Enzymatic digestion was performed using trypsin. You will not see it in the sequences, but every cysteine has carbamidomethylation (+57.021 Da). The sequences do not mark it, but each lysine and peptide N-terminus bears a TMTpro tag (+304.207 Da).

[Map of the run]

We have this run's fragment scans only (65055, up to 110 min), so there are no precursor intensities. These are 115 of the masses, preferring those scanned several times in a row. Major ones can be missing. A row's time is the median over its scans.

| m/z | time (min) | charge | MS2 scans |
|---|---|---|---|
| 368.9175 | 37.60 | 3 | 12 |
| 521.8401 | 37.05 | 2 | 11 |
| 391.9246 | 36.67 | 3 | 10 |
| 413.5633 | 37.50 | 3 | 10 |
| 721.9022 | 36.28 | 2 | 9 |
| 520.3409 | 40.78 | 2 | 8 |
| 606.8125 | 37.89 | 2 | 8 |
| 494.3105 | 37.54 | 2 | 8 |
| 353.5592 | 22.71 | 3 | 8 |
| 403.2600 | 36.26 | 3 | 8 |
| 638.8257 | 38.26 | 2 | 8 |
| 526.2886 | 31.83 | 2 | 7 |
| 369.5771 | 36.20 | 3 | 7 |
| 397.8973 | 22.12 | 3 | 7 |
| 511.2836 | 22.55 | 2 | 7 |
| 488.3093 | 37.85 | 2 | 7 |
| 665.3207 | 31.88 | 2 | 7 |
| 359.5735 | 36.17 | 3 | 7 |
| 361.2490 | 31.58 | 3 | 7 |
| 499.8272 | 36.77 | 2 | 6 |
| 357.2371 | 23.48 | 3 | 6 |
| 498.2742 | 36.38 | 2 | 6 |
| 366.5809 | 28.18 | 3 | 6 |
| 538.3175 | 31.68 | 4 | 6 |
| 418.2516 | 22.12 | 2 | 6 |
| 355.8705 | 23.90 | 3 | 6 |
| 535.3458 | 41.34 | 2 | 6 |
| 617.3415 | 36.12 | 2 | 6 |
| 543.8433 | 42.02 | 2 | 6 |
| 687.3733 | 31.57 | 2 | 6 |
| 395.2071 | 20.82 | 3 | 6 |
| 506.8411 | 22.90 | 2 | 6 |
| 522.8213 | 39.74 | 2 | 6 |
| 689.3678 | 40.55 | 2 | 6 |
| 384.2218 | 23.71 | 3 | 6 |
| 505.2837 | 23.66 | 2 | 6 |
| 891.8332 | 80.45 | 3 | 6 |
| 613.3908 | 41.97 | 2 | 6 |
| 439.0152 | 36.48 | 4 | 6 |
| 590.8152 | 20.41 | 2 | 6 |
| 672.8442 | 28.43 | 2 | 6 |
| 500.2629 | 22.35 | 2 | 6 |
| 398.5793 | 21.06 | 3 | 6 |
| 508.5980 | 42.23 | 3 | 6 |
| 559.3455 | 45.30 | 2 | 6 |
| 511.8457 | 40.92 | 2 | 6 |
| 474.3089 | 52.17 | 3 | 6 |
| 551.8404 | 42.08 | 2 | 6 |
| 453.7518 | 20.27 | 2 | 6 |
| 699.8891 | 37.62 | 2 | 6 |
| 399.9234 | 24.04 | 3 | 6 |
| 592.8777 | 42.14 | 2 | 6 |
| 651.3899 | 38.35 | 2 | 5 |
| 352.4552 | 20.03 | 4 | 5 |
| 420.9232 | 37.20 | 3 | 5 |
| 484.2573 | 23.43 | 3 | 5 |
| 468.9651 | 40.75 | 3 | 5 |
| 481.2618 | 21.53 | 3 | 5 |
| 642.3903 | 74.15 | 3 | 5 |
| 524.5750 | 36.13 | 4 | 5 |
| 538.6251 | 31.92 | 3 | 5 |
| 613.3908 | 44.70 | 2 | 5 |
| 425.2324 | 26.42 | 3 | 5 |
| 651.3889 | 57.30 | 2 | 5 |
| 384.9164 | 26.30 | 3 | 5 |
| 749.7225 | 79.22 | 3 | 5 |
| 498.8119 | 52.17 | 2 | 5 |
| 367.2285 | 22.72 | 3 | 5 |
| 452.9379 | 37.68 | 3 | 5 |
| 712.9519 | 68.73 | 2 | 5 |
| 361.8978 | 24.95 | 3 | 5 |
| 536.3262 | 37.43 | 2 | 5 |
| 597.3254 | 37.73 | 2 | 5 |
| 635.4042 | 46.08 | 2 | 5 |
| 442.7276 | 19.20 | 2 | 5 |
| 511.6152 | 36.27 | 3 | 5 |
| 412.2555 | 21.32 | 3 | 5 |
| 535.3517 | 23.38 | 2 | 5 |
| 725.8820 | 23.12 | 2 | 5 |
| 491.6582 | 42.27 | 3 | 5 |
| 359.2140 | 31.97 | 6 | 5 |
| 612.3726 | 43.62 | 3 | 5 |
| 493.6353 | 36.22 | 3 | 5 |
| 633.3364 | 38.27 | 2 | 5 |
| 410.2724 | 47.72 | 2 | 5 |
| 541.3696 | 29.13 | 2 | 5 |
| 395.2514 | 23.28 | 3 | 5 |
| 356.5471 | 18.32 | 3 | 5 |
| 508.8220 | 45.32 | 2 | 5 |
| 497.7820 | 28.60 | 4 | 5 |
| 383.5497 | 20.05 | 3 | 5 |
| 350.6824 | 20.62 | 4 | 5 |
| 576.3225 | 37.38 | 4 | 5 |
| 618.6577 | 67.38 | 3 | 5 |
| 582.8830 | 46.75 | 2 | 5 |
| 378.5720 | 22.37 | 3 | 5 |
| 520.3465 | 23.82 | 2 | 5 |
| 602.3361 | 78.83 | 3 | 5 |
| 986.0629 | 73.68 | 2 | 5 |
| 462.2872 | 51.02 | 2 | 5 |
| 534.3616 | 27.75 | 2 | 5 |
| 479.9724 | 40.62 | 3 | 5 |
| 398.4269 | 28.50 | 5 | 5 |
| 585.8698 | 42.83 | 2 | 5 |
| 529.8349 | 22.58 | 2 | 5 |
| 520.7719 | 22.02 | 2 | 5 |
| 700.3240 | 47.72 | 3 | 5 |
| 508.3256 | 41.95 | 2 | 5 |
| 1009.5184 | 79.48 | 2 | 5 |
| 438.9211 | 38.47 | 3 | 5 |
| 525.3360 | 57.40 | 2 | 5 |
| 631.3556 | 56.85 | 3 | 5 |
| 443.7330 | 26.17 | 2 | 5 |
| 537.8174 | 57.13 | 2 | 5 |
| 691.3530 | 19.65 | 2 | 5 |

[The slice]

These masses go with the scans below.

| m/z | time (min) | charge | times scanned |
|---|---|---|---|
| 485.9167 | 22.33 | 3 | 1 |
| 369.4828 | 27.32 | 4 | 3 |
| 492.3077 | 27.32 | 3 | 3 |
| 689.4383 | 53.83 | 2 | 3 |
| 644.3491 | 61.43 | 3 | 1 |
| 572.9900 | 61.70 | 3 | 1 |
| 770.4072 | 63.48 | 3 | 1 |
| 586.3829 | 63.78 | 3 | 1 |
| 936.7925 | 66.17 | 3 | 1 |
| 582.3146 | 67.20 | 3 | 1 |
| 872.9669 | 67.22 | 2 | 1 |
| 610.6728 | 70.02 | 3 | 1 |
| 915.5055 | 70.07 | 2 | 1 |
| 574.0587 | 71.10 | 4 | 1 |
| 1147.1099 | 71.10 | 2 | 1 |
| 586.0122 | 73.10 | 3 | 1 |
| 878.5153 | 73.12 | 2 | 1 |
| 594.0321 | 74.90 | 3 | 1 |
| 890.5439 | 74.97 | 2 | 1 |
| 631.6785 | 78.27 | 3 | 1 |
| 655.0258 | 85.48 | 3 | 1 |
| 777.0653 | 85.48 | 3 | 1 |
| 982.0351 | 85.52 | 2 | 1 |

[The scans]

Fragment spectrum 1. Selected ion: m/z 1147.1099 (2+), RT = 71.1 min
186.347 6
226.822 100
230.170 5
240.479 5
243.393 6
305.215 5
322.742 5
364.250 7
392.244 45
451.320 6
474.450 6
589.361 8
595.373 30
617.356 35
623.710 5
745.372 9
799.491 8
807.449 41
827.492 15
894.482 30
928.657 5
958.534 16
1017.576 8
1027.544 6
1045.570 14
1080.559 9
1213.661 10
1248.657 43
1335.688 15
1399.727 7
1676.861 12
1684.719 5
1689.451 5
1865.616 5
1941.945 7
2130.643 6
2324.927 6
Putative peptide: SPQPLMSPAWSPDGSK
Match confidence: high
Peak assignments:
186.347 6 n/a
226.822 100 n/a
230.170 5 n/a
240.479 5 n/a
243.393 6 n/a
305.215 5 intact tag
322.742 5 n/a
364.250 7 a1
392.244 45 b1
451.320 6 y1
474.450 6 n/a
589.361 8 a3
595.373 30 y3
617.356 35 b3
623.710 5 n/a
745.372 9 n/a
799.491 8 n/a
807.449 41 y5
827.492 15 b5
894.482 30 y6
928.657 5 n/a
958.534 16 b6
1017.576 8 a7
1027.544 6 b7-H2O
1045.570 14 b7
1080.559 9 y7
1213.661 10 b9
1248.657 43 y9
1335.688 15 y10
1399.727 7 b10
1676.861 12 y13
1684.719 5 n/a
1689.451 5 n/a
1865.616 5 n/a
1941.945 7 n/a
2130.643 6 n/a
2324.927 6 n/a

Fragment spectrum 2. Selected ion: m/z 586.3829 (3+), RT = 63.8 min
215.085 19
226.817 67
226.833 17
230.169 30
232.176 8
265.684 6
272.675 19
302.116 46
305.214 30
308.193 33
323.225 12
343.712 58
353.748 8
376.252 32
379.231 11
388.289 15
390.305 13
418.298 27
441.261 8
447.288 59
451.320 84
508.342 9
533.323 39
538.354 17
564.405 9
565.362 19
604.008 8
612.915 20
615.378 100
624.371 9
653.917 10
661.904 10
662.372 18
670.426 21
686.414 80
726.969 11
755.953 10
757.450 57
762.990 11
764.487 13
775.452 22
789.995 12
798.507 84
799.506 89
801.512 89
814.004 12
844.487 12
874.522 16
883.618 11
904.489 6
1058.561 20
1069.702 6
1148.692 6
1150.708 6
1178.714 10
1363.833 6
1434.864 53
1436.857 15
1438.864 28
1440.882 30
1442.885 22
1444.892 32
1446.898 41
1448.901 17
Putative peptide: IDEIVKK
Match confidence: high
Peak assignments:
215.085 19 n/a
226.817 67 n/a
226.833 17 n/a
230.169 30 n/a
232.176 8 n/a
265.684 6 n/a
272.675 19 n/a
302.116 46 n/a
305.214 30 intact tag
308.193 33 n/a
323.225 12 n/a
343.712 58 n/a
353.748 8 n/a
376.252 32 n/a
379.231 11 n/a
388.289 15 n/a
390.305 13 a1
418.298 27 b1
441.261 8 n/a
447.288 59 y6³⁺
451.320 84 y1
508.342 9 n/a
533.323 39 b2
538.354 17 n/a
564.405 9 n/a
565.362 19 n/a
604.008 8 n/a
612.915 20 y5²⁺
615.378 100 n/a
624.371 9 n/a
653.917 10 b6²⁺
661.904 10 y6-NH3²⁺
662.372 18 b3
670.426 21 y6²⁺
686.414 80 n/a
726.969 11 n/a
755.953 10 n/a
757.450 57 b4-H2O
762.990 11 n/a
764.487 13 n/a
775.452 22 b4
789.995 12 n/a
798.507 84 n/a
799.506 89 n/a
801.512 89 n/a
814.004 12 n/a
844.487 12 n/a
874.522 16 b5
883.618 11 y2
904.489 6 n/a
1058.561 20 n/a
1069.702 6 n/a
1148.692 6 n/a
1150.708 6 n/a
1178.714 10 n/a
1363.833 6 n/a
1434.864 53 n/a
1436.857 15 n/a
1438.864 28 n/a
1440.882 30 n/a
1442.885 22 n/a
1444.892 32 n/a
1446.898 41 n/a
1448.901 17 n/a

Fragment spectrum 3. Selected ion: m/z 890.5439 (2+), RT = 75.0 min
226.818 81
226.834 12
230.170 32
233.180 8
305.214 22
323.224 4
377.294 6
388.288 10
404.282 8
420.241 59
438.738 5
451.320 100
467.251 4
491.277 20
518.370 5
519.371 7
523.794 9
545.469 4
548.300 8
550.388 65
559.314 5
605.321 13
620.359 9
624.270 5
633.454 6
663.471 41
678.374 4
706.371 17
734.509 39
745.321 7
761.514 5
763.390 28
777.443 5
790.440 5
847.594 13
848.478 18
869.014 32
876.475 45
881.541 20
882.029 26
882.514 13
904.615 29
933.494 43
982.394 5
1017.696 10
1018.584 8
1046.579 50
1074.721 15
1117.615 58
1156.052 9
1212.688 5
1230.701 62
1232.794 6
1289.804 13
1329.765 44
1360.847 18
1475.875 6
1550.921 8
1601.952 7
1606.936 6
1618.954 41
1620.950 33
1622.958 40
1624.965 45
Putative peptide: DAGGTGLGLAIVK
Match confidence: high
Peak assignments:
226.818 81 n/a
226.834 12 n/a
230.170 32 n/a
233.180 8 n/a
305.214 22 intact tag
323.224 4 n/a
377.294 6 n/a
388.288 10 n/a
404.282 8 n/a
420.241 59 b1
438.738 5 n/a
451.320 100 y1
467.251 4 n/a
491.277 20 b2
518.370 5 n/a
519.371 7 n/a
523.794 9 n/a
545.469 4 n/a
548.300 8 b3
550.388 65 y2
559.314 5 n/a
605.321 13 b4
620.359 9 n/a
624.270 5 n/a
633.454 6 n/a
663.471 41 y3
678.374 4 a5
706.371 17 b5
734.509 39 y4
745.321 7 n/a
761.514 5 n/a
763.390 28 b6
777.443 5 n/a
790.440 5 n/a
847.594 13 y5
848.478 18 a7
869.014 32 n/a
876.475 45 b7
881.541 20 p-H2O²⁺
882.029 26 p-NH3²⁺
882.514 13 n/a
904.615 29 y6
933.494 43 b8
982.394 5 n/a
1017.696 10 y7
1018.584 8 a9
1046.579 50 b9
1074.721 15 y8
1117.615 58 b10
1156.052 9 n/a
1212.688 5 b11-H2O
1230.701 62 b11
1232.794 6 y10
1289.804 13 y11
1329.765 44 b12
1360.847 18 y12
1475.875 6 n/a
1550.921 8 n/a
1601.952 7 n/a
1606.936 6 n/a
1618.954 41 n/a
1620.950 33 n/a
1622.958 40 n/a
1624.965 45 n/a

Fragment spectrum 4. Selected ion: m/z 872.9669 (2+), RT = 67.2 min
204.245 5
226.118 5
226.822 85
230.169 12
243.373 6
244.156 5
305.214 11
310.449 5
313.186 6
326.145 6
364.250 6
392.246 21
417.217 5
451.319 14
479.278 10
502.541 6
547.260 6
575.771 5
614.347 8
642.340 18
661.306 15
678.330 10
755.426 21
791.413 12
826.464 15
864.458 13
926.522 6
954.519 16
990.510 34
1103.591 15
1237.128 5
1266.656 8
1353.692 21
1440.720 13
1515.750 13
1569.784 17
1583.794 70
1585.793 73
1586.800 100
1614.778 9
Putative peptide: SSYIAQINFGGQR
Match confidence: high
Peak assignments:
204.245 5 n/a
226.118 5 n/a
226.822 85 n/a
230.169 12 n/a
243.373 6 n/a
244.156 5 n/a
305.214 11 intact tag
310.449 5 n/a
313.186 6 IAQ internal
326.145 6 n/a
364.250 6 a1
392.246 21 b1
417.217 5 y4
451.319 14 n/a
479.278 10 b2
502.541 6 n/a
547.260 6 y5-NH3
575.771 5 n/a
614.347 8 a3
642.340 18 b3
661.306 15 y6-NH3
678.330 10 y6
755.426 21 b4
791.413 12 y7
826.464 15 b5
864.458 13 p-NH3²⁺
926.522 6 a6
954.519 16 b6
990.510 34 y9
1103.591 15 y10
1237.128 5 n/a
1266.656 8 y11
1353.692 21 y12
1440.720 13 n/a
1515.750 13 n/a
1569.784 17 n/a
1583.794 70 n/a
1585.793 73 n/a
1586.800 100 n/a
1614.778 9 n/a

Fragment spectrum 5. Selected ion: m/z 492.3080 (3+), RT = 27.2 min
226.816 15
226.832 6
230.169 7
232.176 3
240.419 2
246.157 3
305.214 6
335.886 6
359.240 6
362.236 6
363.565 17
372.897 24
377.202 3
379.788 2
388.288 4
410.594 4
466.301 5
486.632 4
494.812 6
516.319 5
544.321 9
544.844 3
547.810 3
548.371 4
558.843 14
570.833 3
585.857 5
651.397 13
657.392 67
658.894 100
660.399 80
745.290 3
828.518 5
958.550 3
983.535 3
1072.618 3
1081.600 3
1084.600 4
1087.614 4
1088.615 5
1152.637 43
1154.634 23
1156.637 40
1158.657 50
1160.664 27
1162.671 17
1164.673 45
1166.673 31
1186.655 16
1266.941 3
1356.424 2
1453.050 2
Putative peptide: GHKGQLAR
Match confidence: fairly high
Peak assignments:
226.816 15 n/a
226.832 6 n/a
230.169 7 n/a
232.176 3 n/a
240.419 2 n/a
246.157 3 y2
305.214 6 intact tag
335.886 6 n/a
359.240 6 y3
362.236 6 b1
363.565 17 n/a
372.897 24 n/a
377.202 3 n/a
379.788 2 n/a
388.288 4 n/a
410.594 4 n/a
466.301 5 b3²⁺
486.632 4 p-NH3³⁺
494.812 6 b4²⁺
516.319 5 n/a
544.321 9 y5
544.844 3 n/a
547.810 3 n/a
548.371 4 n/a
558.843 14 b5²⁺
570.833 3 n/a
585.857 5 n/a
651.397 13 n/a
657.392 67 n/a
658.894 100 n/a
660.399 80 n/a
745.290 3 n/a
828.518 5 n/a
958.550 3 n/a
983.535 3 n/a
1072.618 3 n/a
1081.600 3 n/a
1084.600 4 n/a
1087.614 4 n/a
1088.615 5 n/a
1152.637 43 n/a
1154.634 23 n/a
1156.637 40 n/a
1158.657 50 n/a
1160.664 27 n/a
1162.671 17 n/a
1164.673 45 n/a
1166.673 31 n/a
1186.655 16 n/a
1266.941 3 n/a
1356.424 2 n/a
1453.050 2 n/a

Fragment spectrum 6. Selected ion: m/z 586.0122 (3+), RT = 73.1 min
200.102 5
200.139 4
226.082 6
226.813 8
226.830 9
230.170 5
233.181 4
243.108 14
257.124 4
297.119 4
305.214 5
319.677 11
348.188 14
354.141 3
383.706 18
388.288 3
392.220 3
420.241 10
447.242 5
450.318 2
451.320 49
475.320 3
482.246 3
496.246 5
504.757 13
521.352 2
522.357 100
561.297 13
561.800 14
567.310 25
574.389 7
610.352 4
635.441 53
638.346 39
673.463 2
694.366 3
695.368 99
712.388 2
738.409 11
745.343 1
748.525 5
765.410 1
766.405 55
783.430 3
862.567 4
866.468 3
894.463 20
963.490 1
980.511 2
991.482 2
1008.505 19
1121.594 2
Putative peptide: DFAGAQNLLAK
Match confidence: high
Peak assignments:
200.102 5 AQ internal
200.139 4 n/a
226.082 6 n/a
226.813 8 n/a
226.830 9 n/a
230.170 5 n/a
233.181 4 n/a
243.108 14 QN internal
257.124 4 GAQ internal
297.119 4 n/a
305.214 5 intact tag
319.677 11 n/a
348.188 14 n/a
354.141 3 n/a
383.706 18 n/a
388.288 3 n/a
392.220 3 n/a
420.241 10 b1
447.242 5 n/a
450.318 2 n/a
451.320 49 y1
475.320 3 n/a
482.246 3 n/a
496.246 5 n/a
504.757 13 n/a
521.352 2 n/a
522.357 100 y2
561.297 13 n/a
561.800 14 n/a
567.310 25 b2
574.389 7 n/a
610.352 4 a3
635.441 53 y3
638.346 39 b3
673.463 2 n/a
694.366 3 n/a
695.368 99 b4
712.388 2 n/a
738.409 11 a5
745.343 1 n/a
748.525 5 y4
765.410 1 n/a
766.405 55 b5
783.430 3 n/a
862.567 4 y5
866.468 3 a6
894.463 20 b6
963.490 1 n/a
980.511 2 a7
991.482 2 b7-NH3
1008.505 19 b7
1121.594 2 b8

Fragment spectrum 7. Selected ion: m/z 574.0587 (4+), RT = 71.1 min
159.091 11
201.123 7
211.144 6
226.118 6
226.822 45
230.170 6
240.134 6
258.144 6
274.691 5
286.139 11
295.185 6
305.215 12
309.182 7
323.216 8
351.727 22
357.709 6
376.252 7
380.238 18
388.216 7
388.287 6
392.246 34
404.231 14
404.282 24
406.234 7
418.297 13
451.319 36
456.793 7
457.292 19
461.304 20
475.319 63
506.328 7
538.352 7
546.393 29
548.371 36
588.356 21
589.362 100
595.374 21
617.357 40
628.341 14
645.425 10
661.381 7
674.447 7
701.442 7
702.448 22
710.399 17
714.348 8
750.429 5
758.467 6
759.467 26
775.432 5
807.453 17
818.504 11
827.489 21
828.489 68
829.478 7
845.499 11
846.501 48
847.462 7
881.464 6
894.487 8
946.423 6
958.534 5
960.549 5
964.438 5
Same neutral mass as scan 1, at another charge and at about the same time. The peaks in common include that scan's b1, b3, b5, b6, y1, y3, y5 and y6.
Putative peptide: SPQPLMSPAWSPDGSK
Match confidence: high
Peak assignments:
159.091 11 imm(W)
201.123 7 n/a
211.144 6 n/a
226.118 6 n/a
226.822 45 n/a
230.170 6 n/a
240.134 6 n/a
258.144 6 n/a
274.691 5 n/a
286.139 11 n/a
295.185 6 n/a
305.215 12 intact tag
309.182 7 n/a
323.216 8 n/a
351.727 22 n/a
357.709 6 n/a
376.252 7 n/a
380.238 18 n/a
388.216 7 n/a
388.287 6 n/a
392.246 34 b1
404.231 14 y5²⁺
404.282 24 n/a
406.234 7 n/a
418.297 13 n/a
451.319 36 y1
456.793 7 n/a
457.292 19 n/a
461.304 20 a2
475.319 63 n/a
506.328 7 n/a
538.352 7 y2
546.393 29 n/a
548.371 36 n/a
588.356 21 n/a
589.362 100 a3
595.374 21 y3
617.357 40 b3
628.341 14 n/a
645.425 10 n/a
661.381 7 n/a
674.447 7 n/a
701.442 7 n/a
702.448 22 n/a
710.399 17 y4
714.348 8 n/a
750.429 5 n/a
758.467 6 n/a
759.467 26 n/a
775.432 5 n/a
807.453 17 y5
818.504 11 n/a
827.489 21 b5
828.489 68 n/a
829.478 7 n/a
845.499 11 n/a
846.501 48 n/a
847.462 7 n/a
881.464 6 n/a
894.487 8 y6
946.423 6 n/a
958.534 5 b6
960.549 5 n/a
964.438 5 n/a

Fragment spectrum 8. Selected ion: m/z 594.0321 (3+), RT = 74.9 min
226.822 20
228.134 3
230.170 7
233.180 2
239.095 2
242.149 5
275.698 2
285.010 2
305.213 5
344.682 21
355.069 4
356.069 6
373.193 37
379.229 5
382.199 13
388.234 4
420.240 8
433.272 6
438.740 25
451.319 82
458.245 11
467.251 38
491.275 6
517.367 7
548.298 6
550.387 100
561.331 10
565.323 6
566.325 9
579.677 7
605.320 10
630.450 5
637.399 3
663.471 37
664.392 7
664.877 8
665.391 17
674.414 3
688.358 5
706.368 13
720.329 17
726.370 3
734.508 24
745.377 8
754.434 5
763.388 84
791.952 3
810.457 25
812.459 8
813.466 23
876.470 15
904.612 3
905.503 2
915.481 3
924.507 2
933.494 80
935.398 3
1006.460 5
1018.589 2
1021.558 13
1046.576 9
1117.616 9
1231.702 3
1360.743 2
The same neutral mass as scan 3, in a different charge state and at about the same time. Recurring here: scan 3's b8, b9, b10, y1, y2, y3, y4 and y6.
Putative peptide: DAGGTGLGLAIVK
Match confidence: high
Peak assignments:
226.822 20 n/a
228.134 3 GLG internal
230.170 7 n/a
233.180 2 n/a
239.095 2 n/a
242.149 5 GLA internal
275.698 2 y2²⁺
285.010 2 n/a
305.213 5 intact tag
344.682 21 n/a
355.069 4 n/a
356.069 6 n/a
373.193 37 n/a
379.229 5 n/a
382.199 13 n/a
388.234 4 n/a
420.240 8 b1
433.272 6 n/a
438.740 25 n/a
451.319 82 y1
458.245 11 n/a
467.251 38 n/a
491.275 6 b2
517.367 7 n/a
548.298 6 b3
550.387 100 y2
561.331 10 n/a
565.323 6 n/a
566.325 9 n/a
579.677 7 n/a
605.320 10 b4
630.450 5 n/a
637.399 3 n/a
663.471 37 y3
664.392 7 n/a
664.877 8 n/a
665.391 17 n/a
674.414 3 n/a
688.358 5 b5-H2O
706.368 13 b5
720.329 17 n/a
726.370 3 n/a
734.508 24 y4
745.377 8 b6-H2O
754.434 5 n/a
763.388 84 b6
791.952 3 n/a
810.457 25 n/a
812.459 8 n/a
813.466 23 n/a
876.470 15 b7
904.612 3 y6
905.503 2 a8
915.481 3 b8-H2O
924.507 2 n/a
933.494 80 b8
935.398 3 n/a
1006.460 5 n/a
1018.589 2 a9
1021.558 13 n/a
1046.576 9 b9
1117.616 9 b10
1231.702 3 n/a
1360.743 2 n/a

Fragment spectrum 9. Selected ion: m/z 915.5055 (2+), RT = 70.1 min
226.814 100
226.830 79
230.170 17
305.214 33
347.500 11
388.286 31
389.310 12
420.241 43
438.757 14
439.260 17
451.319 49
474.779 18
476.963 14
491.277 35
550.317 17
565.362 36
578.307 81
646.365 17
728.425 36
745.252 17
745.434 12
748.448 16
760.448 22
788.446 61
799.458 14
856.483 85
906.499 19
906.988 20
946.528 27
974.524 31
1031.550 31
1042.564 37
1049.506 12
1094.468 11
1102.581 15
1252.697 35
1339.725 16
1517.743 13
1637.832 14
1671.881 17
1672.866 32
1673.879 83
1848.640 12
Putative peptide: DASPLWGAYNK
Match confidence: high
Peak assignments:
226.814 100 n/a
226.830 79 n/a
230.170 17 n/a
305.214 33 intact tag
347.500 11 n/a
388.286 31 n/a
389.310 12 n/a
420.241 43 b1
438.757 14 n/a
439.260 17 n/a
451.319 49 y1
474.779 18 n/a
476.963 14 n/a
491.277 35 b2
550.317 17 a3
565.362 36 y2
578.307 81 b3
646.365 17 n/a
728.425 36 y3
745.252 17 n/a
745.434 12 n/a
748.448 16 n/a
760.448 22 a5
788.446 61 b5
799.458 14 y4
856.483 85 y5
906.499 19 p-H2O²⁺
906.988 20 p-NH3²⁺
946.528 27 a6
974.524 31 b6
1031.550 31 b7
1042.564 37 y6
1049.506 12 n/a
1094.468 11 n/a
1102.581 15 b8
1252.697 35 y8
1339.725 16 y9
1517.743 13 n/a
1637.832 14 n/a
1671.881 17 n/a
1672.866 32 n/a
1673.879 83 n/a
1848.640 12 n/a

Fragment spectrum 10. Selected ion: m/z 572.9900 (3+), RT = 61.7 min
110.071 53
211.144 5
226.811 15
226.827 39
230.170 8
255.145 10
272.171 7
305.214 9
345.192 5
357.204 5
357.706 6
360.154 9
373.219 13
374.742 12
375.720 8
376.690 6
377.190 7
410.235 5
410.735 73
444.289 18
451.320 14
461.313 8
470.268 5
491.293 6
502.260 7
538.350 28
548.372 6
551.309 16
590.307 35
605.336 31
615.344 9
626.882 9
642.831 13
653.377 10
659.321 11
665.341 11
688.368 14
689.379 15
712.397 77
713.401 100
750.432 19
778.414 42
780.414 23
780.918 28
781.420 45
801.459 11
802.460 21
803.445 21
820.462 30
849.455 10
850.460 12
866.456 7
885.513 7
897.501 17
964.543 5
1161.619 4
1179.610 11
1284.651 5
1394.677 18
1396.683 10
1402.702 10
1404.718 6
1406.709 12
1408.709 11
Putative peptide: RPFDFPDSK
Match confidence: high
Peak assignments:
110.071 53 n/a
211.144 5 n/a
226.811 15 n/a
226.827 39 n/a
230.170 8 n/a
255.145 10 n/a
272.171 7 n/a
305.214 9 intact tag
345.192 5 n/a
357.204 5 n/a
357.706 6 n/a
360.154 9 PFD internal
373.219 13 n/a
374.742 12 n/a
375.720 8 y4²⁺
376.690 6 n/a
377.190 7 n/a
410.235 5 n/a
410.735 73 b4²⁺
444.289 18 n/a
451.320 14 y1
461.313 8 b1
470.268 5 n/a
491.293 6 n/a
502.260 7 n/a
538.350 28 y2
548.372 6 n/a
551.309 16 n/a
590.307 35 b7²⁺
605.336 31 n/a
615.344 9 n/a
626.882 9 n/a
642.831 13 n/a
653.377 10 y3
659.321 11 n/a
665.341 11 n/a
688.368 14 n/a
689.379 15 n/a
712.397 77 n/a
713.401 100 n/a
750.432 19 y4
778.414 42 n/a
780.414 23 n/a
780.918 28 n/a
781.420 45 n/a
801.459 11 n/a
802.460 21 b4-H2O
803.445 21 b4-NH3
820.462 30 b4
849.455 10 n/a
850.460 12 n/a
866.456 7 n/a
885.513 7 n/a
897.501 17 y5
964.543 5 n/a
1161.619 4 n/a
1179.610 11 b7
1284.651 5 n/a
1394.677 18 n/a
1396.683 10 n/a
1402.702 10 n/a
1404.718 6 n/a
1406.709 12 n/a
1408.709 11 n/a
Likely co-fragmented peptide: WNM[+15.9949]LHPLETPR (3+, m/z 571.97): y2 272.171, y3 373.219, y4 502.260, b2 605.336, y5 615.344, y6 712.397, y7 849.455

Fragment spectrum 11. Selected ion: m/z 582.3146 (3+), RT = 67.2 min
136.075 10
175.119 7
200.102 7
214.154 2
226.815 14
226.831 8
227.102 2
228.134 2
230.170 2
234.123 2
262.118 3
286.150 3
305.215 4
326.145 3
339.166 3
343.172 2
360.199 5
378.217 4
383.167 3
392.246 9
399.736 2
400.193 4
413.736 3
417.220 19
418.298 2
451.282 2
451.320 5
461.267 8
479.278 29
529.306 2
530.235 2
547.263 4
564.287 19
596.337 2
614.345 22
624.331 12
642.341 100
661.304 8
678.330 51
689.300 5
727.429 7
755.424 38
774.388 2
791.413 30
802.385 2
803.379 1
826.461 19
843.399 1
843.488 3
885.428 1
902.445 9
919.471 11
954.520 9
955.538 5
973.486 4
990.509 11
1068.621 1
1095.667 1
Same neutral mass as scan 4, in a different charge state and at about the same time. Shared peaks include scan 4's b3, b4, b5, b6, y4, y6, y7 and y9.
Putative peptide: SSYIAQINFGGQR
Match confidence: high
Peak assignments:
136.075 10 imm(Y)
175.119 7 y1
200.102 7 AQ internal
214.154 2 n/a
226.815 14 n/a
226.831 8 n/a
227.102 2 n/a
228.134 2 IN internal
230.170 2 n/a
234.123 2 NF-CO internal
262.118 3 NF internal
286.150 3 y2-NH3
305.215 4 intact tag
326.145 3 n/a
339.166 3 n/a
343.172 2 y3-NH3
360.199 5 y3
378.217 4 n/a
383.167 3 n/a
392.246 9 b1
399.736 2 n/a
400.193 4 y4-NH3
413.736 3 n/a
417.220 19 y4
418.298 2 n/a
451.282 2 a2
451.320 5 n/a
461.267 8 b2-H2O
479.278 29 b2
529.306 2 n/a
530.235 2 n/a
547.263 4 y5-NH3
564.287 19 y5
596.337 2 n/a
614.345 22 a3
624.331 12 b3-H2O
642.341 100 b3
661.304 8 y6-NH3
678.330 51 y6
689.300 5 n/a
727.429 7 a4
755.424 38 b4
774.388 2 y7-NH3
791.413 30 y7
802.385 2 n/a
803.379 1 n/a
826.461 19 b5
843.399 1 n/a
843.488 3 n/a
885.428 1 n/a
902.445 9 y8-NH3
919.471 11 y8
954.520 9 b6
955.538 5 n/a
973.486 4 y9-NH3
990.509 11 y9
1068.621 1 n/a
1095.667 1 n/a

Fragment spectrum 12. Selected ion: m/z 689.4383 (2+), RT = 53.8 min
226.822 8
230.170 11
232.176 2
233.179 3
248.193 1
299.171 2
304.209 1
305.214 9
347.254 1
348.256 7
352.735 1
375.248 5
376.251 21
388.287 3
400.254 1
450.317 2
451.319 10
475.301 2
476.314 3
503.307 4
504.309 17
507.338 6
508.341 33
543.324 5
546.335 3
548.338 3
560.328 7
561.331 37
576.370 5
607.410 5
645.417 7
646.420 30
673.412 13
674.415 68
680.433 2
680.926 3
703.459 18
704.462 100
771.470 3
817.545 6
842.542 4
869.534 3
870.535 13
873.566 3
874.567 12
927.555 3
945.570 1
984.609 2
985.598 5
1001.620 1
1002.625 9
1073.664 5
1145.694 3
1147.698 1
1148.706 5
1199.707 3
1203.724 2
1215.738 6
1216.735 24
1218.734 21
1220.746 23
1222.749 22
Putative peptide: AQGLPVGK
Match confidence: high
Peak assignments:
226.822 8 n/a
230.170 11 n/a
232.176 2 n/a
233.179 3 n/a
248.193 1 n/a
299.171 2 QGL internal
304.209 1 n/a
305.214 9 intact tag
347.254 1 n/a
348.256 7 a1
352.735 1 y4²⁺
375.248 5 n/a
376.251 21 b1
388.287 3 n/a
400.254 1 n/a
450.317 2 n/a
451.319 10 y1
475.301 2 n/a
476.314 3 a2
503.307 4 n/a
504.309 17 b2
507.338 6 n/a
508.341 33 y2
543.324 5 b3-H2O
546.335 3 n/a
548.338 3 n/a
560.328 7 n/a
561.331 37 b3
576.370 5 n/a
607.410 5 y3
645.417 7 n/a
646.420 30 a4
673.412 13 n/a
674.415 68 b4
680.433 2 p-H2O²⁺
680.926 3 p-NH3²⁺
703.459 18 n/a
704.462 100 y4
771.470 3 b5
817.545 6 y5
842.542 4 a6
869.534 3 n/a
870.535 13 b6
873.566 3 n/a
874.567 12 y6
927.555 3 b7
945.570 1 n/a
984.609 2 n/a
985.598 5 y7-NH3
1001.620 1 n/a
1002.625 9 y7
1073.664 5 n/a
1145.694 3 n/a
1147.698 1 n/a
1148.706 5 n/a
1199.707 3 n/a
1203.724 2 n/a
1215.738 6 n/a
1216.735 24 n/a
1218.734 21 n/a
1220.746 23 n/a
1222.749 22 n/a

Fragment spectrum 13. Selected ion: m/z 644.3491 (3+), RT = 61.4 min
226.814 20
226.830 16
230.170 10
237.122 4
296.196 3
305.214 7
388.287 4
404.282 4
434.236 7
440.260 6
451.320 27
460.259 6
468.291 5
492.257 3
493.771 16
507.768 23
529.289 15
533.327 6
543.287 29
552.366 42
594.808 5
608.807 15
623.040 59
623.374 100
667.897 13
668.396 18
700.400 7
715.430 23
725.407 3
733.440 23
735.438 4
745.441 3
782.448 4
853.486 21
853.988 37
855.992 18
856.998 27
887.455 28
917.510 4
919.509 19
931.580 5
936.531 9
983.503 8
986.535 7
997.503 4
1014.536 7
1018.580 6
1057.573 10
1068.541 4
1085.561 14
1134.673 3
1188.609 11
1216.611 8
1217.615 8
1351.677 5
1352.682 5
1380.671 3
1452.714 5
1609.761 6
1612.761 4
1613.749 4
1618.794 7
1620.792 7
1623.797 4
Putative peptide: RGEYGFAMYTK
Match confidence: high
Peak assignments:
226.814 20 n/a
226.830 16 n/a
230.170 10 n/a
237.122 4 n/a
296.196 3 n/a
305.214 7 intact tag
388.287 4 n/a
404.282 4 n/a
434.236 7 b5²⁺
440.260 6 n/a
451.320 27 y1
460.259 6 n/a
468.291 5 n/a
492.257 3 n/a
493.771 16 n/a
507.768 23 b6²⁺
529.289 15 n/a
533.327 6 n/a
543.287 29 b7²⁺
552.366 42 y2
594.808 5 n/a
608.807 15 b8²⁺
623.040 59 n/a
623.374 100 n/a
667.897 13 n/a
668.396 18 n/a
700.400 7 n/a
715.430 23 y3
725.407 3 n/a
733.440 23 n/a
735.438 4 n/a
745.441 3 n/a
782.448 4 n/a
853.486 21 n/a
853.988 37 n/a
855.992 18 n/a
856.998 27 n/a
887.455 28 n/a
917.510 4 y5
919.509 19 n/a
931.580 5 n/a
936.531 9 n/a
983.503 8 n/a
986.535 7 a6
997.503 4 b6-NH3
1014.536 7 b6
1018.580 6 n/a
1057.573 10 a7
1068.541 4 b7-NH3
1085.561 14 b7
1134.673 3 n/a
1188.609 11 a8
1216.611 8 b8
1217.615 8 b8 M+1
1351.677 5 n/a
1352.682 5 n/a
1380.671 3 n/a
1452.714 5 y10-H2O
1609.761 6 n/a
1612.761 4 n/a
1613.749 4 n/a
1618.794 7 n/a
1620.792 7 n/a
1623.797 4 n/a

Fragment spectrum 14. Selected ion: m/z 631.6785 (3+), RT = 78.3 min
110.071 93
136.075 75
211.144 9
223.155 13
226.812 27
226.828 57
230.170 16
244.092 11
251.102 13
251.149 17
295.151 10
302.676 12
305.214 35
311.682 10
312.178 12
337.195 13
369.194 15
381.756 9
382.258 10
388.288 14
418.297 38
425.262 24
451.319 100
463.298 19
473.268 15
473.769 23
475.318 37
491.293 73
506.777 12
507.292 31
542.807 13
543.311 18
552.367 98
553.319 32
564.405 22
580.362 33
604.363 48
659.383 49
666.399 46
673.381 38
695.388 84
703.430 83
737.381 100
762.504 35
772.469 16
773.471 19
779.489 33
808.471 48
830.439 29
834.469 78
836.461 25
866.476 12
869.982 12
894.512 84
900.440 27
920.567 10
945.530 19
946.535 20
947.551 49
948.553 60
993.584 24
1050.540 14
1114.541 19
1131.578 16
Putative peptide: LGM[+15.9949]DYVDILQIHR
Match confidence: high
Peak assignments:
110.071 93 imm(H)
136.075 75 imm(Y)
211.144 9 n/a
223.155 13 n/a
226.812 27 n/a
226.828 57 n/a
230.170 16 n/a
244.092 11 n/a
251.102 13 n/a
251.149 17 n/a
295.151 10 y2-NH3
302.676 12 n/a
305.214 35 intact tag
311.682 10 n/a
312.178 12 y2
337.195 13 n/a
369.194 15 n/a
381.756 9 n/a
382.258 10 n/a
388.288 14 n/a
418.297 38 b1
425.262 24 y3
451.319 100 n/a
463.298 19 n/a
473.268 15 n/a
473.769 23 n/a
475.318 37 b2
491.293 73 n/a
506.777 12 n/a
507.292 31 n/a
542.807 13 n/a
543.311 18 n/a
552.367 98 n/a
553.319 32 y4
564.405 22 n/a
580.362 33 n/a
604.363 48 n/a
659.383 49 n/a
666.399 46 y5
673.381 38 b4-CH4SO
695.388 84 n/a
703.430 83 n/a
737.381 100 b4
762.504 35 n/a
772.469 16 n/a
773.471 19 n/a
779.489 33 y6
808.471 48 n/a
830.439 29 n/a
834.469 78 n/a
836.461 25 n/a
866.476 12 n/a
869.982 12 n/a
894.512 84 y7
900.440 27 b5
920.567 10 n/a
945.530 19 n/a
946.535 20 n/a
947.551 49 n/a
948.553 60 n/a
993.584 24 y8
1050.540 14 b7-CH4SO
1114.541 19 b7
1131.578 16 n/a

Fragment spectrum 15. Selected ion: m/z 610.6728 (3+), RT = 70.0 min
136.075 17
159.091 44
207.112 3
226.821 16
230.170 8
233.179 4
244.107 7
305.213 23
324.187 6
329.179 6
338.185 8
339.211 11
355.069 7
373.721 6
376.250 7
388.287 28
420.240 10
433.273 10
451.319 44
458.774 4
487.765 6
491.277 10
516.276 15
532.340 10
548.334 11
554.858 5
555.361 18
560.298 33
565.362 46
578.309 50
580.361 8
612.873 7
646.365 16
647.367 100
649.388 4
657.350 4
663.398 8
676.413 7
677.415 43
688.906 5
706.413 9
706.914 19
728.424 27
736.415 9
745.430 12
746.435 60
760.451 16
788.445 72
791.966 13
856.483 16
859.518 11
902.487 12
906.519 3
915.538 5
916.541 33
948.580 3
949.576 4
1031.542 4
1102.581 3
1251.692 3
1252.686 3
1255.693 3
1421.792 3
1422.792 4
The same neutral mass as scan 9, at another charge and at about the same time. The peaks in common include that scan's b5, b7, b8, y1, y2, y3, y5 and y8.
Putative peptide: DASPLWGAYNK
Match confidence: high
Peak assignments:
136.075 17 imm(Y)
159.091 44 imm(W)
207.112 3 n/a
226.821 16 n/a
230.170 8 n/a
233.179 4 n/a
244.107 7 n/a
305.213 23 intact tag
324.187 6 n/a
329.179 6 n/a
338.185 8 n/a
339.211 11 n/a
355.069 7 n/a
373.721 6 n/a
376.250 7 n/a
388.287 28 n/a
420.240 10 b1
433.273 10 n/a
451.319 44 y1
458.774 4 n/a
487.765 6 n/a
491.277 10 b2
516.276 15 n/a
532.340 10 n/a
548.334 11 y2-NH3
554.858 5 n/a
555.361 18 n/a
560.298 33 b3-H2O
565.362 46 y2
578.309 50 b3
580.361 8 n/a
612.873 7 n/a
646.365 16 n/a
647.367 100 n/a
649.388 4 n/a
657.350 4 b4-H2O
663.398 8 n/a
676.413 7 n/a
677.415 43 n/a
688.906 5 n/a
706.413 9 n/a
706.914 19 n/a
728.424 27 y3
736.415 9 n/a
745.430 12 n/a
746.435 60 n/a
760.451 16 a5
788.445 72 b5
791.966 13 n/a
856.483 16 y5
859.518 11 n/a
902.487 12 n/a
906.519 3 n/a
915.538 5 n/a
916.541 33 n/a
948.580 3 n/a
949.576 4 n/a
1031.542 4 b7
1102.581 3 b8
1251.692 3 n/a
1252.686 3 y8
1255.693 3 n/a
1421.792 3 n/a
1422.792 4 n/a
Likely co-fragmented peptide: AGVDVLGISTDKPEK (4+, m/z 611.12): b2 433.273, b3 532.340, y2 580.361, b4 647.367, y3 677.415, b5 746.435, b6 859.518, b7 916.541

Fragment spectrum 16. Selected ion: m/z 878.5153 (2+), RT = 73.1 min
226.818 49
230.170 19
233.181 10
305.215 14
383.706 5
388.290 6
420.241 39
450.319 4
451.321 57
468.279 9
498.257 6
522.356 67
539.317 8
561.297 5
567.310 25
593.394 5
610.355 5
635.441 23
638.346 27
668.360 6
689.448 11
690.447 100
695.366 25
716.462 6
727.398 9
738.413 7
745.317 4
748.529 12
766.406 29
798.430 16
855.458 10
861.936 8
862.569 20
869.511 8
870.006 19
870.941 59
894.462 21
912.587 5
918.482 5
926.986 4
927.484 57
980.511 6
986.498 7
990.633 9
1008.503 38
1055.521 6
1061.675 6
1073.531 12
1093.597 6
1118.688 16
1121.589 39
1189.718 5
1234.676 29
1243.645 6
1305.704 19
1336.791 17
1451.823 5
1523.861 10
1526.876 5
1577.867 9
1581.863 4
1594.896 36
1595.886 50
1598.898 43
The same neutral mass as scan 6, at another charge and at about the same time. Recurring here: scan 6's b6, b7, b8, y1, y2, y3, y4 and y5.
Putative peptide: DFAGAQNLLAK
Match confidence: high
Peak assignments:
226.818 49 n/a
230.170 19 n/a
233.181 10 n/a
305.215 14 intact tag
383.706 5 n/a
388.290 6 n/a
420.241 39 b1
450.319 4 n/a
451.321 57 y1
468.279 9 n/a
498.257 6 n/a
522.356 67 y2
539.317 8 a2
561.297 5 n/a
567.310 25 b2
593.394 5 n/a
610.355 5 a3
635.441 23 y3
638.346 27 b3
668.360 6 n/a
689.448 11 n/a
690.447 100 n/a
695.366 25 b4
716.462 6 n/a
727.398 9 n/a
738.413 7 a5
745.317 4 n/a
748.529 12 y4
766.406 29 b5
798.430 16 n/a
855.458 10 n/a
861.936 8 n/a
862.569 20 y5
869.511 8 p-H2O²⁺
870.006 19 p-NH3²⁺
870.941 59 n/a
894.462 21 b6
912.587 5 n/a
918.482 5 n/a
926.986 4 n/a
927.484 57 n/a
980.511 6 a7
986.498 7 n/a
990.633 9 y6
1008.503 38 b7
1055.521 6 n/a
1061.675 6 y7
1073.531 12 n/a
1093.597 6 a8
1118.688 16 y8
1121.589 39 b8
1189.718 5 y9
1234.676 29 b9
1243.645 6 n/a
1305.704 19 b10
1336.791 17 y10
1451.823 5 n/a
1523.861 10 n/a
1526.876 5 n/a
1577.867 9 n/a
1581.863 4 n/a
1594.896 36 n/a
1595.886 50 n/a
1598.898 43 n/a

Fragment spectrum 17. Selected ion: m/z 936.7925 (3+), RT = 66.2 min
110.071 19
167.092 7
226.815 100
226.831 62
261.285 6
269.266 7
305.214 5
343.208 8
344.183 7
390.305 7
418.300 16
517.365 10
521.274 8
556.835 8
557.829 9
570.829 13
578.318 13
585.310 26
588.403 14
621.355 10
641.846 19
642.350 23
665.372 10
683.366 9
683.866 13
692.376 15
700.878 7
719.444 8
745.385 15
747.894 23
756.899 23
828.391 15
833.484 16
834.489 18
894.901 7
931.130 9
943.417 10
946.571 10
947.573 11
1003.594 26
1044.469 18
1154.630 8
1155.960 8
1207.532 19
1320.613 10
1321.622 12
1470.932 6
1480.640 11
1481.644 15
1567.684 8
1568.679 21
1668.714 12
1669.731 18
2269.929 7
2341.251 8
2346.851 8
Putative peptide: LVAMGGIGHTSCLYTDQDNQPAR
Match confidence: high
Peak assignments:
110.071 19 imm(H)
167.092 7 n/a
226.815 100 n/a
226.831 62 n/a
261.285 6 n/a
269.266 7 n/a
305.214 5 intact tag
343.208 8 y3
344.183 7 n/a
390.305 7 a1
418.300 16 b1
517.365 10 b2
521.274 8 n/a
556.835 8 n/a
557.829 9 n/a
570.829 13 b9²⁺
578.318 13 n/a
585.310 26 y5
588.403 14 b3
621.355 10 b10²⁺
641.846 19 n/a
642.350 23 n/a
665.372 10 n/a
683.366 9 n/a
683.866 13 n/a
692.376 15 n/a
700.878 7 n/a
719.444 8 b4
745.385 15 n/a
747.894 23 n/a
756.899 23 n/a
828.391 15 y7
833.484 16 b6
834.489 18 n/a
894.901 7 n/a
931.130 9 p-NH3³⁺
943.417 10 y8
946.571 10 b7
947.573 11 b7 M+1
1003.594 26 b8
1044.469 18 y9
1154.630 8 n/a
1155.960 8 n/a
1207.532 19 y10
1320.613 10 y11
1321.622 12 y11 M+1
1470.932 6 n/a
1480.640 11 y12
1481.644 15 y12 M+1
1567.684 8 y13
1568.679 21 n/a
1668.714 12 y14
1669.731 18 y14 M+1
2269.929 7 n/a
2341.251 8 n/a
2346.851 8 n/a

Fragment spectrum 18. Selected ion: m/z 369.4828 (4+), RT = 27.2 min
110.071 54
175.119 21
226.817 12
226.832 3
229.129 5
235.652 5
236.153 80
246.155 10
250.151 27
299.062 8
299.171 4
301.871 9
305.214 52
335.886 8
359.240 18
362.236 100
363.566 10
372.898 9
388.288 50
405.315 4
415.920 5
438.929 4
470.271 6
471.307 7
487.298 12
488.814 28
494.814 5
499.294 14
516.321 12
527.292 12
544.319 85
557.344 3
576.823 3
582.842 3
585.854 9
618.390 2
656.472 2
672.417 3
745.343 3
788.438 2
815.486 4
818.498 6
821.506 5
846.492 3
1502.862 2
Same neutral mass as scan 5, in a different charge state and at about the same time. Recurring here: scan 5's b1, b4²⁺, y2, y3 and y5.
Putative peptide: GHKGQLAR
Match confidence: high
Peak assignments:
110.071 54 imm(H)
175.119 21 y1
226.817 12 n/a
226.832 3 n/a
229.129 5 y2-NH3
235.652 5 n/a
236.153 80 n/a
246.155 10 y2
250.151 27 b2²⁺
299.062 8 n/a
299.171 4 GQL internal
301.871 9 n/a
305.214 52 intact tag
335.886 8 n/a
359.240 18 y3
362.236 100 b1
363.566 10 n/a
372.898 9 b5³⁺
388.288 50 n/a
405.315 4 n/a
415.920 5 n/a
438.929 4 n/a
470.271 6 y4-NH3
471.307 7 n/a
487.298 12 y4
488.814 28 y6²⁺
494.814 5 b4²⁺
499.294 14 b2
516.321 12 n/a
527.292 12 y5-NH3
544.319 85 y5
557.344 3 y7²⁺
576.823 3 n/a
582.842 3 n/a
585.854 9 n/a
618.390 2 KGQ internal
656.472 2 n/a
672.417 3 n/a
745.343 3 n/a
788.438 2 n/a
815.486 4 n/a
818.498 6 n/a
821.506 5 n/a
846.492 3 n/a
1502.862 2 n/a

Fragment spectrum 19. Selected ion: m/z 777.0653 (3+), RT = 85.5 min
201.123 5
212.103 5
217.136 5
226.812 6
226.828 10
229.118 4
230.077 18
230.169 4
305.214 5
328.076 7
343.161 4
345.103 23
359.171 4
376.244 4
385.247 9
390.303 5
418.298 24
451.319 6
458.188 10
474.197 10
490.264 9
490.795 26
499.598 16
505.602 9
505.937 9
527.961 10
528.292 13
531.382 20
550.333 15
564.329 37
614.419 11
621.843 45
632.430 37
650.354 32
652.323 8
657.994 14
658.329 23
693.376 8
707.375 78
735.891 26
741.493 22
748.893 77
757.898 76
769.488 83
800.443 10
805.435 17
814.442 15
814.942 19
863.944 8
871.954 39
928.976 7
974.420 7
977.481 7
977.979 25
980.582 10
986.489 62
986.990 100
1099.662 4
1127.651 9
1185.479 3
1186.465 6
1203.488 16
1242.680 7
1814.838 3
Putative peptide: no confident match

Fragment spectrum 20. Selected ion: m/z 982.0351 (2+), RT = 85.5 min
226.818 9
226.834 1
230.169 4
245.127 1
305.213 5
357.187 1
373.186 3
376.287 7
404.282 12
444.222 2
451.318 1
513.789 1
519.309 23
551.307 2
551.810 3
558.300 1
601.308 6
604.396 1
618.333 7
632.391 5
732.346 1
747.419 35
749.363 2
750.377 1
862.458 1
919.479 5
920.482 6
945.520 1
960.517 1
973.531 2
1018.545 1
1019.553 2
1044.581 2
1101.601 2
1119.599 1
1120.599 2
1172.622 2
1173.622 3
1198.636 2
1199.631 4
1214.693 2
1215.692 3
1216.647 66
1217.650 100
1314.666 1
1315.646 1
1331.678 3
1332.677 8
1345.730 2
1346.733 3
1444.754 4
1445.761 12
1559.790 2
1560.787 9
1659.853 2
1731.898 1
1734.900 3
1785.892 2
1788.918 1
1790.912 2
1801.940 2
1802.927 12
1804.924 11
Putative peptide: VDIDPTVGLMPFQAR
Match confidence: high
Peak assignments:
226.818 9 n/a
226.834 1 n/a
230.169 4 n/a
245.127 1 PF internal
305.213 5 intact tag
357.187 1 y3-NH3
373.186 3 PFQ internal
376.287 7 a1
404.282 12 b1
444.222 2 PFQA internal
451.318 1 n/a
513.789 1 n/a
519.309 23 b2
551.307 2 n/a
551.810 3 n/a
558.300 1 n/a
601.308 6 y5-NH3
604.396 1 a3
618.333 7 y5
632.391 5 b3
732.346 1 y6-NH3
747.419 35 b4
749.363 2 n/a
750.377 1 n/a
862.458 1 y7
919.479 5 y8
920.482 6 n/a
945.520 1 b6
960.517 1 n/a
973.531 2 p-NH3²⁺
1018.545 1 y9
1019.553 2 n/a
1044.581 2 b7
1101.601 2 b8
1119.599 1 y10
1120.599 2 n/a
1172.622 2 n/a
1173.622 3 n/a
1198.636 2 y11-H2O
1199.631 4 y11-NH3
1214.693 2 b9
1215.692 3 b9 M+1
1216.647 66 y11
1217.650 100 n/a
1314.666 1 n/a
1315.646 1 n/a
1331.678 3 y12
1332.677 8 n/a
1345.730 2 b10
1346.733 3 b10 M+1
1444.754 4 y13
1445.761 12 n/a
1559.790 2 y14
1560.787 9 n/a
1659.853 2 n/a
1731.898 1 n/a
1734.900 3 n/a
1785.892 2 n/a
1788.918 1 n/a
1790.912 2 n/a
1801.940 2 n/a
1802.927 12 n/a
1804.924 11 n/a

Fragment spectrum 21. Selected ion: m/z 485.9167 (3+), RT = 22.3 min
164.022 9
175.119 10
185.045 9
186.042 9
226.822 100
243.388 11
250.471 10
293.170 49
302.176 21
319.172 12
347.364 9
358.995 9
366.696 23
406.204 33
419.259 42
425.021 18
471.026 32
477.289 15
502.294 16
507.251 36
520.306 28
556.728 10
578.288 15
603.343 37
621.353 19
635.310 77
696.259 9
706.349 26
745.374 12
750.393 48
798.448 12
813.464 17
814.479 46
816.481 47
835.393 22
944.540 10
Putative peptide: NTTEAGATSGSR
Match confidence: high
Peak assignments:
164.022 9 n/a
175.119 10 y1
185.045 9 n/a
186.042 9 n/a
226.822 100 n/a
243.388 11 n/a
250.471 10 n/a
293.170 49 n/a
302.176 21 n/a
319.172 12 y3
347.364 9 n/a
358.995 9 n/a
366.696 23 n/a
406.204 33 y4
419.259 42 b1
425.021 18 n/a
471.026 32 n/a
477.289 15 n/a
502.294 16 b2-H2O
507.251 36 y5
520.306 28 b2
556.728 10 n/a
578.288 15 y6
603.343 37 b3-H2O
621.353 19 b3
635.310 77 y7
696.259 9 n/a
706.349 26 y8
745.374 12 n/a
750.393 48 b4
798.448 12 n/a
813.464 17 n/a
814.479 46 n/a
816.481 47 n/a
835.393 22 y9
944.540 10 n/a

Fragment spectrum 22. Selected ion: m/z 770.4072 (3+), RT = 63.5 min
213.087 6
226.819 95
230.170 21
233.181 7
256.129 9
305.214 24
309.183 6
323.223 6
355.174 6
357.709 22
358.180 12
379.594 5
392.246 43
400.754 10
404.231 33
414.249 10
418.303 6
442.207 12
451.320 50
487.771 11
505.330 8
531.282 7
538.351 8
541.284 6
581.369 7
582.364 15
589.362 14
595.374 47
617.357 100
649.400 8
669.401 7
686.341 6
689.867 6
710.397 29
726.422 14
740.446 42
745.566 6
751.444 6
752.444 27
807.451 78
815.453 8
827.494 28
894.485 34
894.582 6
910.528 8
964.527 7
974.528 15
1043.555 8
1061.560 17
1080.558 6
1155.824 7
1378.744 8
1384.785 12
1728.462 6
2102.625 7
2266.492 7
Compared with scan 7, this peptide measures about 15.99 Da heavier. The peaks in common include scan 7's b5, y1, y2, y3, y4, y5, y5²⁺ and y6. Moved by the same mass: that scan's b6 to 974.528.
Putative peptide: SPQPLM[+15.9949]SPAWSPDGSK
Match confidence: high
Peak assignments:
213.087 6 PD internal
226.819 95 n/a
230.170 21 n/a
233.181 7 n/a
256.129 9 SPA internal
305.214 24 intact tag
309.183 6 n/a
323.223 6 n/a
355.174 6 PAW internal
357.709 22 n/a
358.180 12 PLM[+15.9949] internal
379.594 5 n/a
392.246 43 b1
400.754 10 n/a
404.231 33 y5²⁺
414.249 10 n/a
418.303 6 n/a
442.207 12 SPAW internal
451.320 50 y1
487.771 11 n/a
505.330 8 n/a
531.282 7 n/a
538.351 8 y2
541.284 6 n/a
581.369 7 n/a
582.364 15 n/a
589.362 14 a3
595.374 47 y3
617.357 100 b3
649.400 8 n/a
669.401 7 n/a
686.341 6 n/a
689.867 6 n/a
710.397 29 y4
726.422 14 n/a
740.446 42 n/a
745.566 6 n/a
751.444 6 n/a
752.444 27 n/a
807.451 78 y5
815.453 8 n/a
827.494 28 b5
894.485 34 y6
894.582 6 n/a
910.528 8 b6-CH4SO
964.527 7 n/a
974.528 15 b6
1043.555 8 b7-H2O
1061.560 17 b7
1080.558 6 y7
1155.824 7 n/a
1378.744 8 n/a
1384.785 12 n/a
1728.462 6 n/a
2102.625 7 n/a
2266.492 7 n/a

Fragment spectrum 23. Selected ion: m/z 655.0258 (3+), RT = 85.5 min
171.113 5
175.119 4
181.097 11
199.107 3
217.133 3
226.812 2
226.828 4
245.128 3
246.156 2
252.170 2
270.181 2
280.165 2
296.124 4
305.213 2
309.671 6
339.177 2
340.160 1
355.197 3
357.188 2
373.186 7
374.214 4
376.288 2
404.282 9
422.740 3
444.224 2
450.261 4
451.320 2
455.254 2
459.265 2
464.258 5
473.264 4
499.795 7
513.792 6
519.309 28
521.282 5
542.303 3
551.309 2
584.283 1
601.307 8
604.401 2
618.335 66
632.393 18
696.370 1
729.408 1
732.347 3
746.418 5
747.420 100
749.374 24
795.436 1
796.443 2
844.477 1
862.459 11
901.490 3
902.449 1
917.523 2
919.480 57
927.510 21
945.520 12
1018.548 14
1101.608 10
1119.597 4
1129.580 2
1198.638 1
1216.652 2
The same neutral mass as scan 20, in a different charge state and at about the same time. Recurring here: that scan's b6, b8, y5, y7, y8, y9, y10 and y11.
Putative peptide: VDIDPTVGLMPFQAR
Match confidence: high
Peak assignments:
171.113 5 GL internal
175.119 4 y1
181.097 11 PT-H2O internal
199.107 3 PT internal
217.133 3 PF-CO internal
226.812 2 n/a
226.828 4 n/a
245.128 3 PF internal
246.156 2 y2
252.170 2 n/a
270.181 2 VGL internal
280.165 2 n/a
296.124 4 n/a
305.213 2 intact tag
309.671 6 y5²⁺
339.177 2 n/a
340.160 1 n/a
355.197 3 PTVG internal
357.188 2 y3-NH3
373.186 7 PFQ internal
374.214 4 y3
376.288 2 a1
404.282 9 b1
422.740 3 n/a
444.224 2 PFQA internal
450.261 4 n/a
451.320 2 n/a
455.254 2 n/a
459.265 2 n/a
464.258 5 n/a
473.264 4 n/a
499.795 7 n/a
513.792 6 n/a
519.309 28 b2
521.282 5 y4
542.303 3 n/a
551.309 2 n/a
584.283 1 n/a
601.307 8 y5-NH3
604.401 2 a3
618.335 66 y5
632.393 18 b3
696.370 1 n/a
729.408 1 b4-H2O
732.347 3 y6-NH3
746.418 5 n/a
747.420 100 b4
749.374 24 y6
795.436 1 n/a
796.443 2 n/a
844.477 1 b5
862.459 11 y7
901.490 3 n/a
902.449 1 y8-NH3
917.523 2 a6
919.480 57 y8
927.510 21 b6-H2O
945.520 12 b6
1018.548 14 y9
1101.608 10 b8
1119.597 4 y10
1129.580 2 n/a
1198.638 1 y11-H2O
1216.652 2 y11

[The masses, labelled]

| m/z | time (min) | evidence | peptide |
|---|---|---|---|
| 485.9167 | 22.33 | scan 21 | NTTEAGATSGSR |
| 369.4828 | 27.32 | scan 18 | GHKGQLAR |
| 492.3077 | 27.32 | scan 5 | GHKGQLAR |
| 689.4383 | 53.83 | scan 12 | AQGLPVGK |
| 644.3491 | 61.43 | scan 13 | RGEYGFAMYTK |
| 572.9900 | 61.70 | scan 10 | RPFDFPDSK |
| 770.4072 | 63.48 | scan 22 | SPQPLM[+15.9949]SPAWSPDGSK |
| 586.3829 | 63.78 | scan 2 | IDEIVKK |
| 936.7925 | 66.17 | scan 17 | LVAMGGIGHTSCLYTDQDNQPAR |
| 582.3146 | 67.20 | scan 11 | SSYIAQINFGGQR |
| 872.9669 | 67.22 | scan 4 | SSYIAQINFGGQR |
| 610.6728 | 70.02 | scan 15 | DASPLWGAYNK |
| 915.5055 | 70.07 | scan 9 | DASPLWGAYNK |
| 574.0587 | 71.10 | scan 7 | SPQPLMSPAWSPDGSK |
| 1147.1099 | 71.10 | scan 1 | SPQPLMSPAWSPDGSK |
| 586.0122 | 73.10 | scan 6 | DFAGAQNLLAK |
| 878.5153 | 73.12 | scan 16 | DFAGAQNLLAK |
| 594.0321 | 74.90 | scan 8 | DAGGTGLGLAIVK |
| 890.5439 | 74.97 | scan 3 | DAGGTGLGLAIVK |
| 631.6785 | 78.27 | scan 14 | LGM[+15.9949]DYVDILQIHR |
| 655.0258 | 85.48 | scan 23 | VDIDPTVGLMPFQAR |
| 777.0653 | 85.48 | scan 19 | unlabelled |
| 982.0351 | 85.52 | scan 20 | VDIDPTVGLMPFQAR |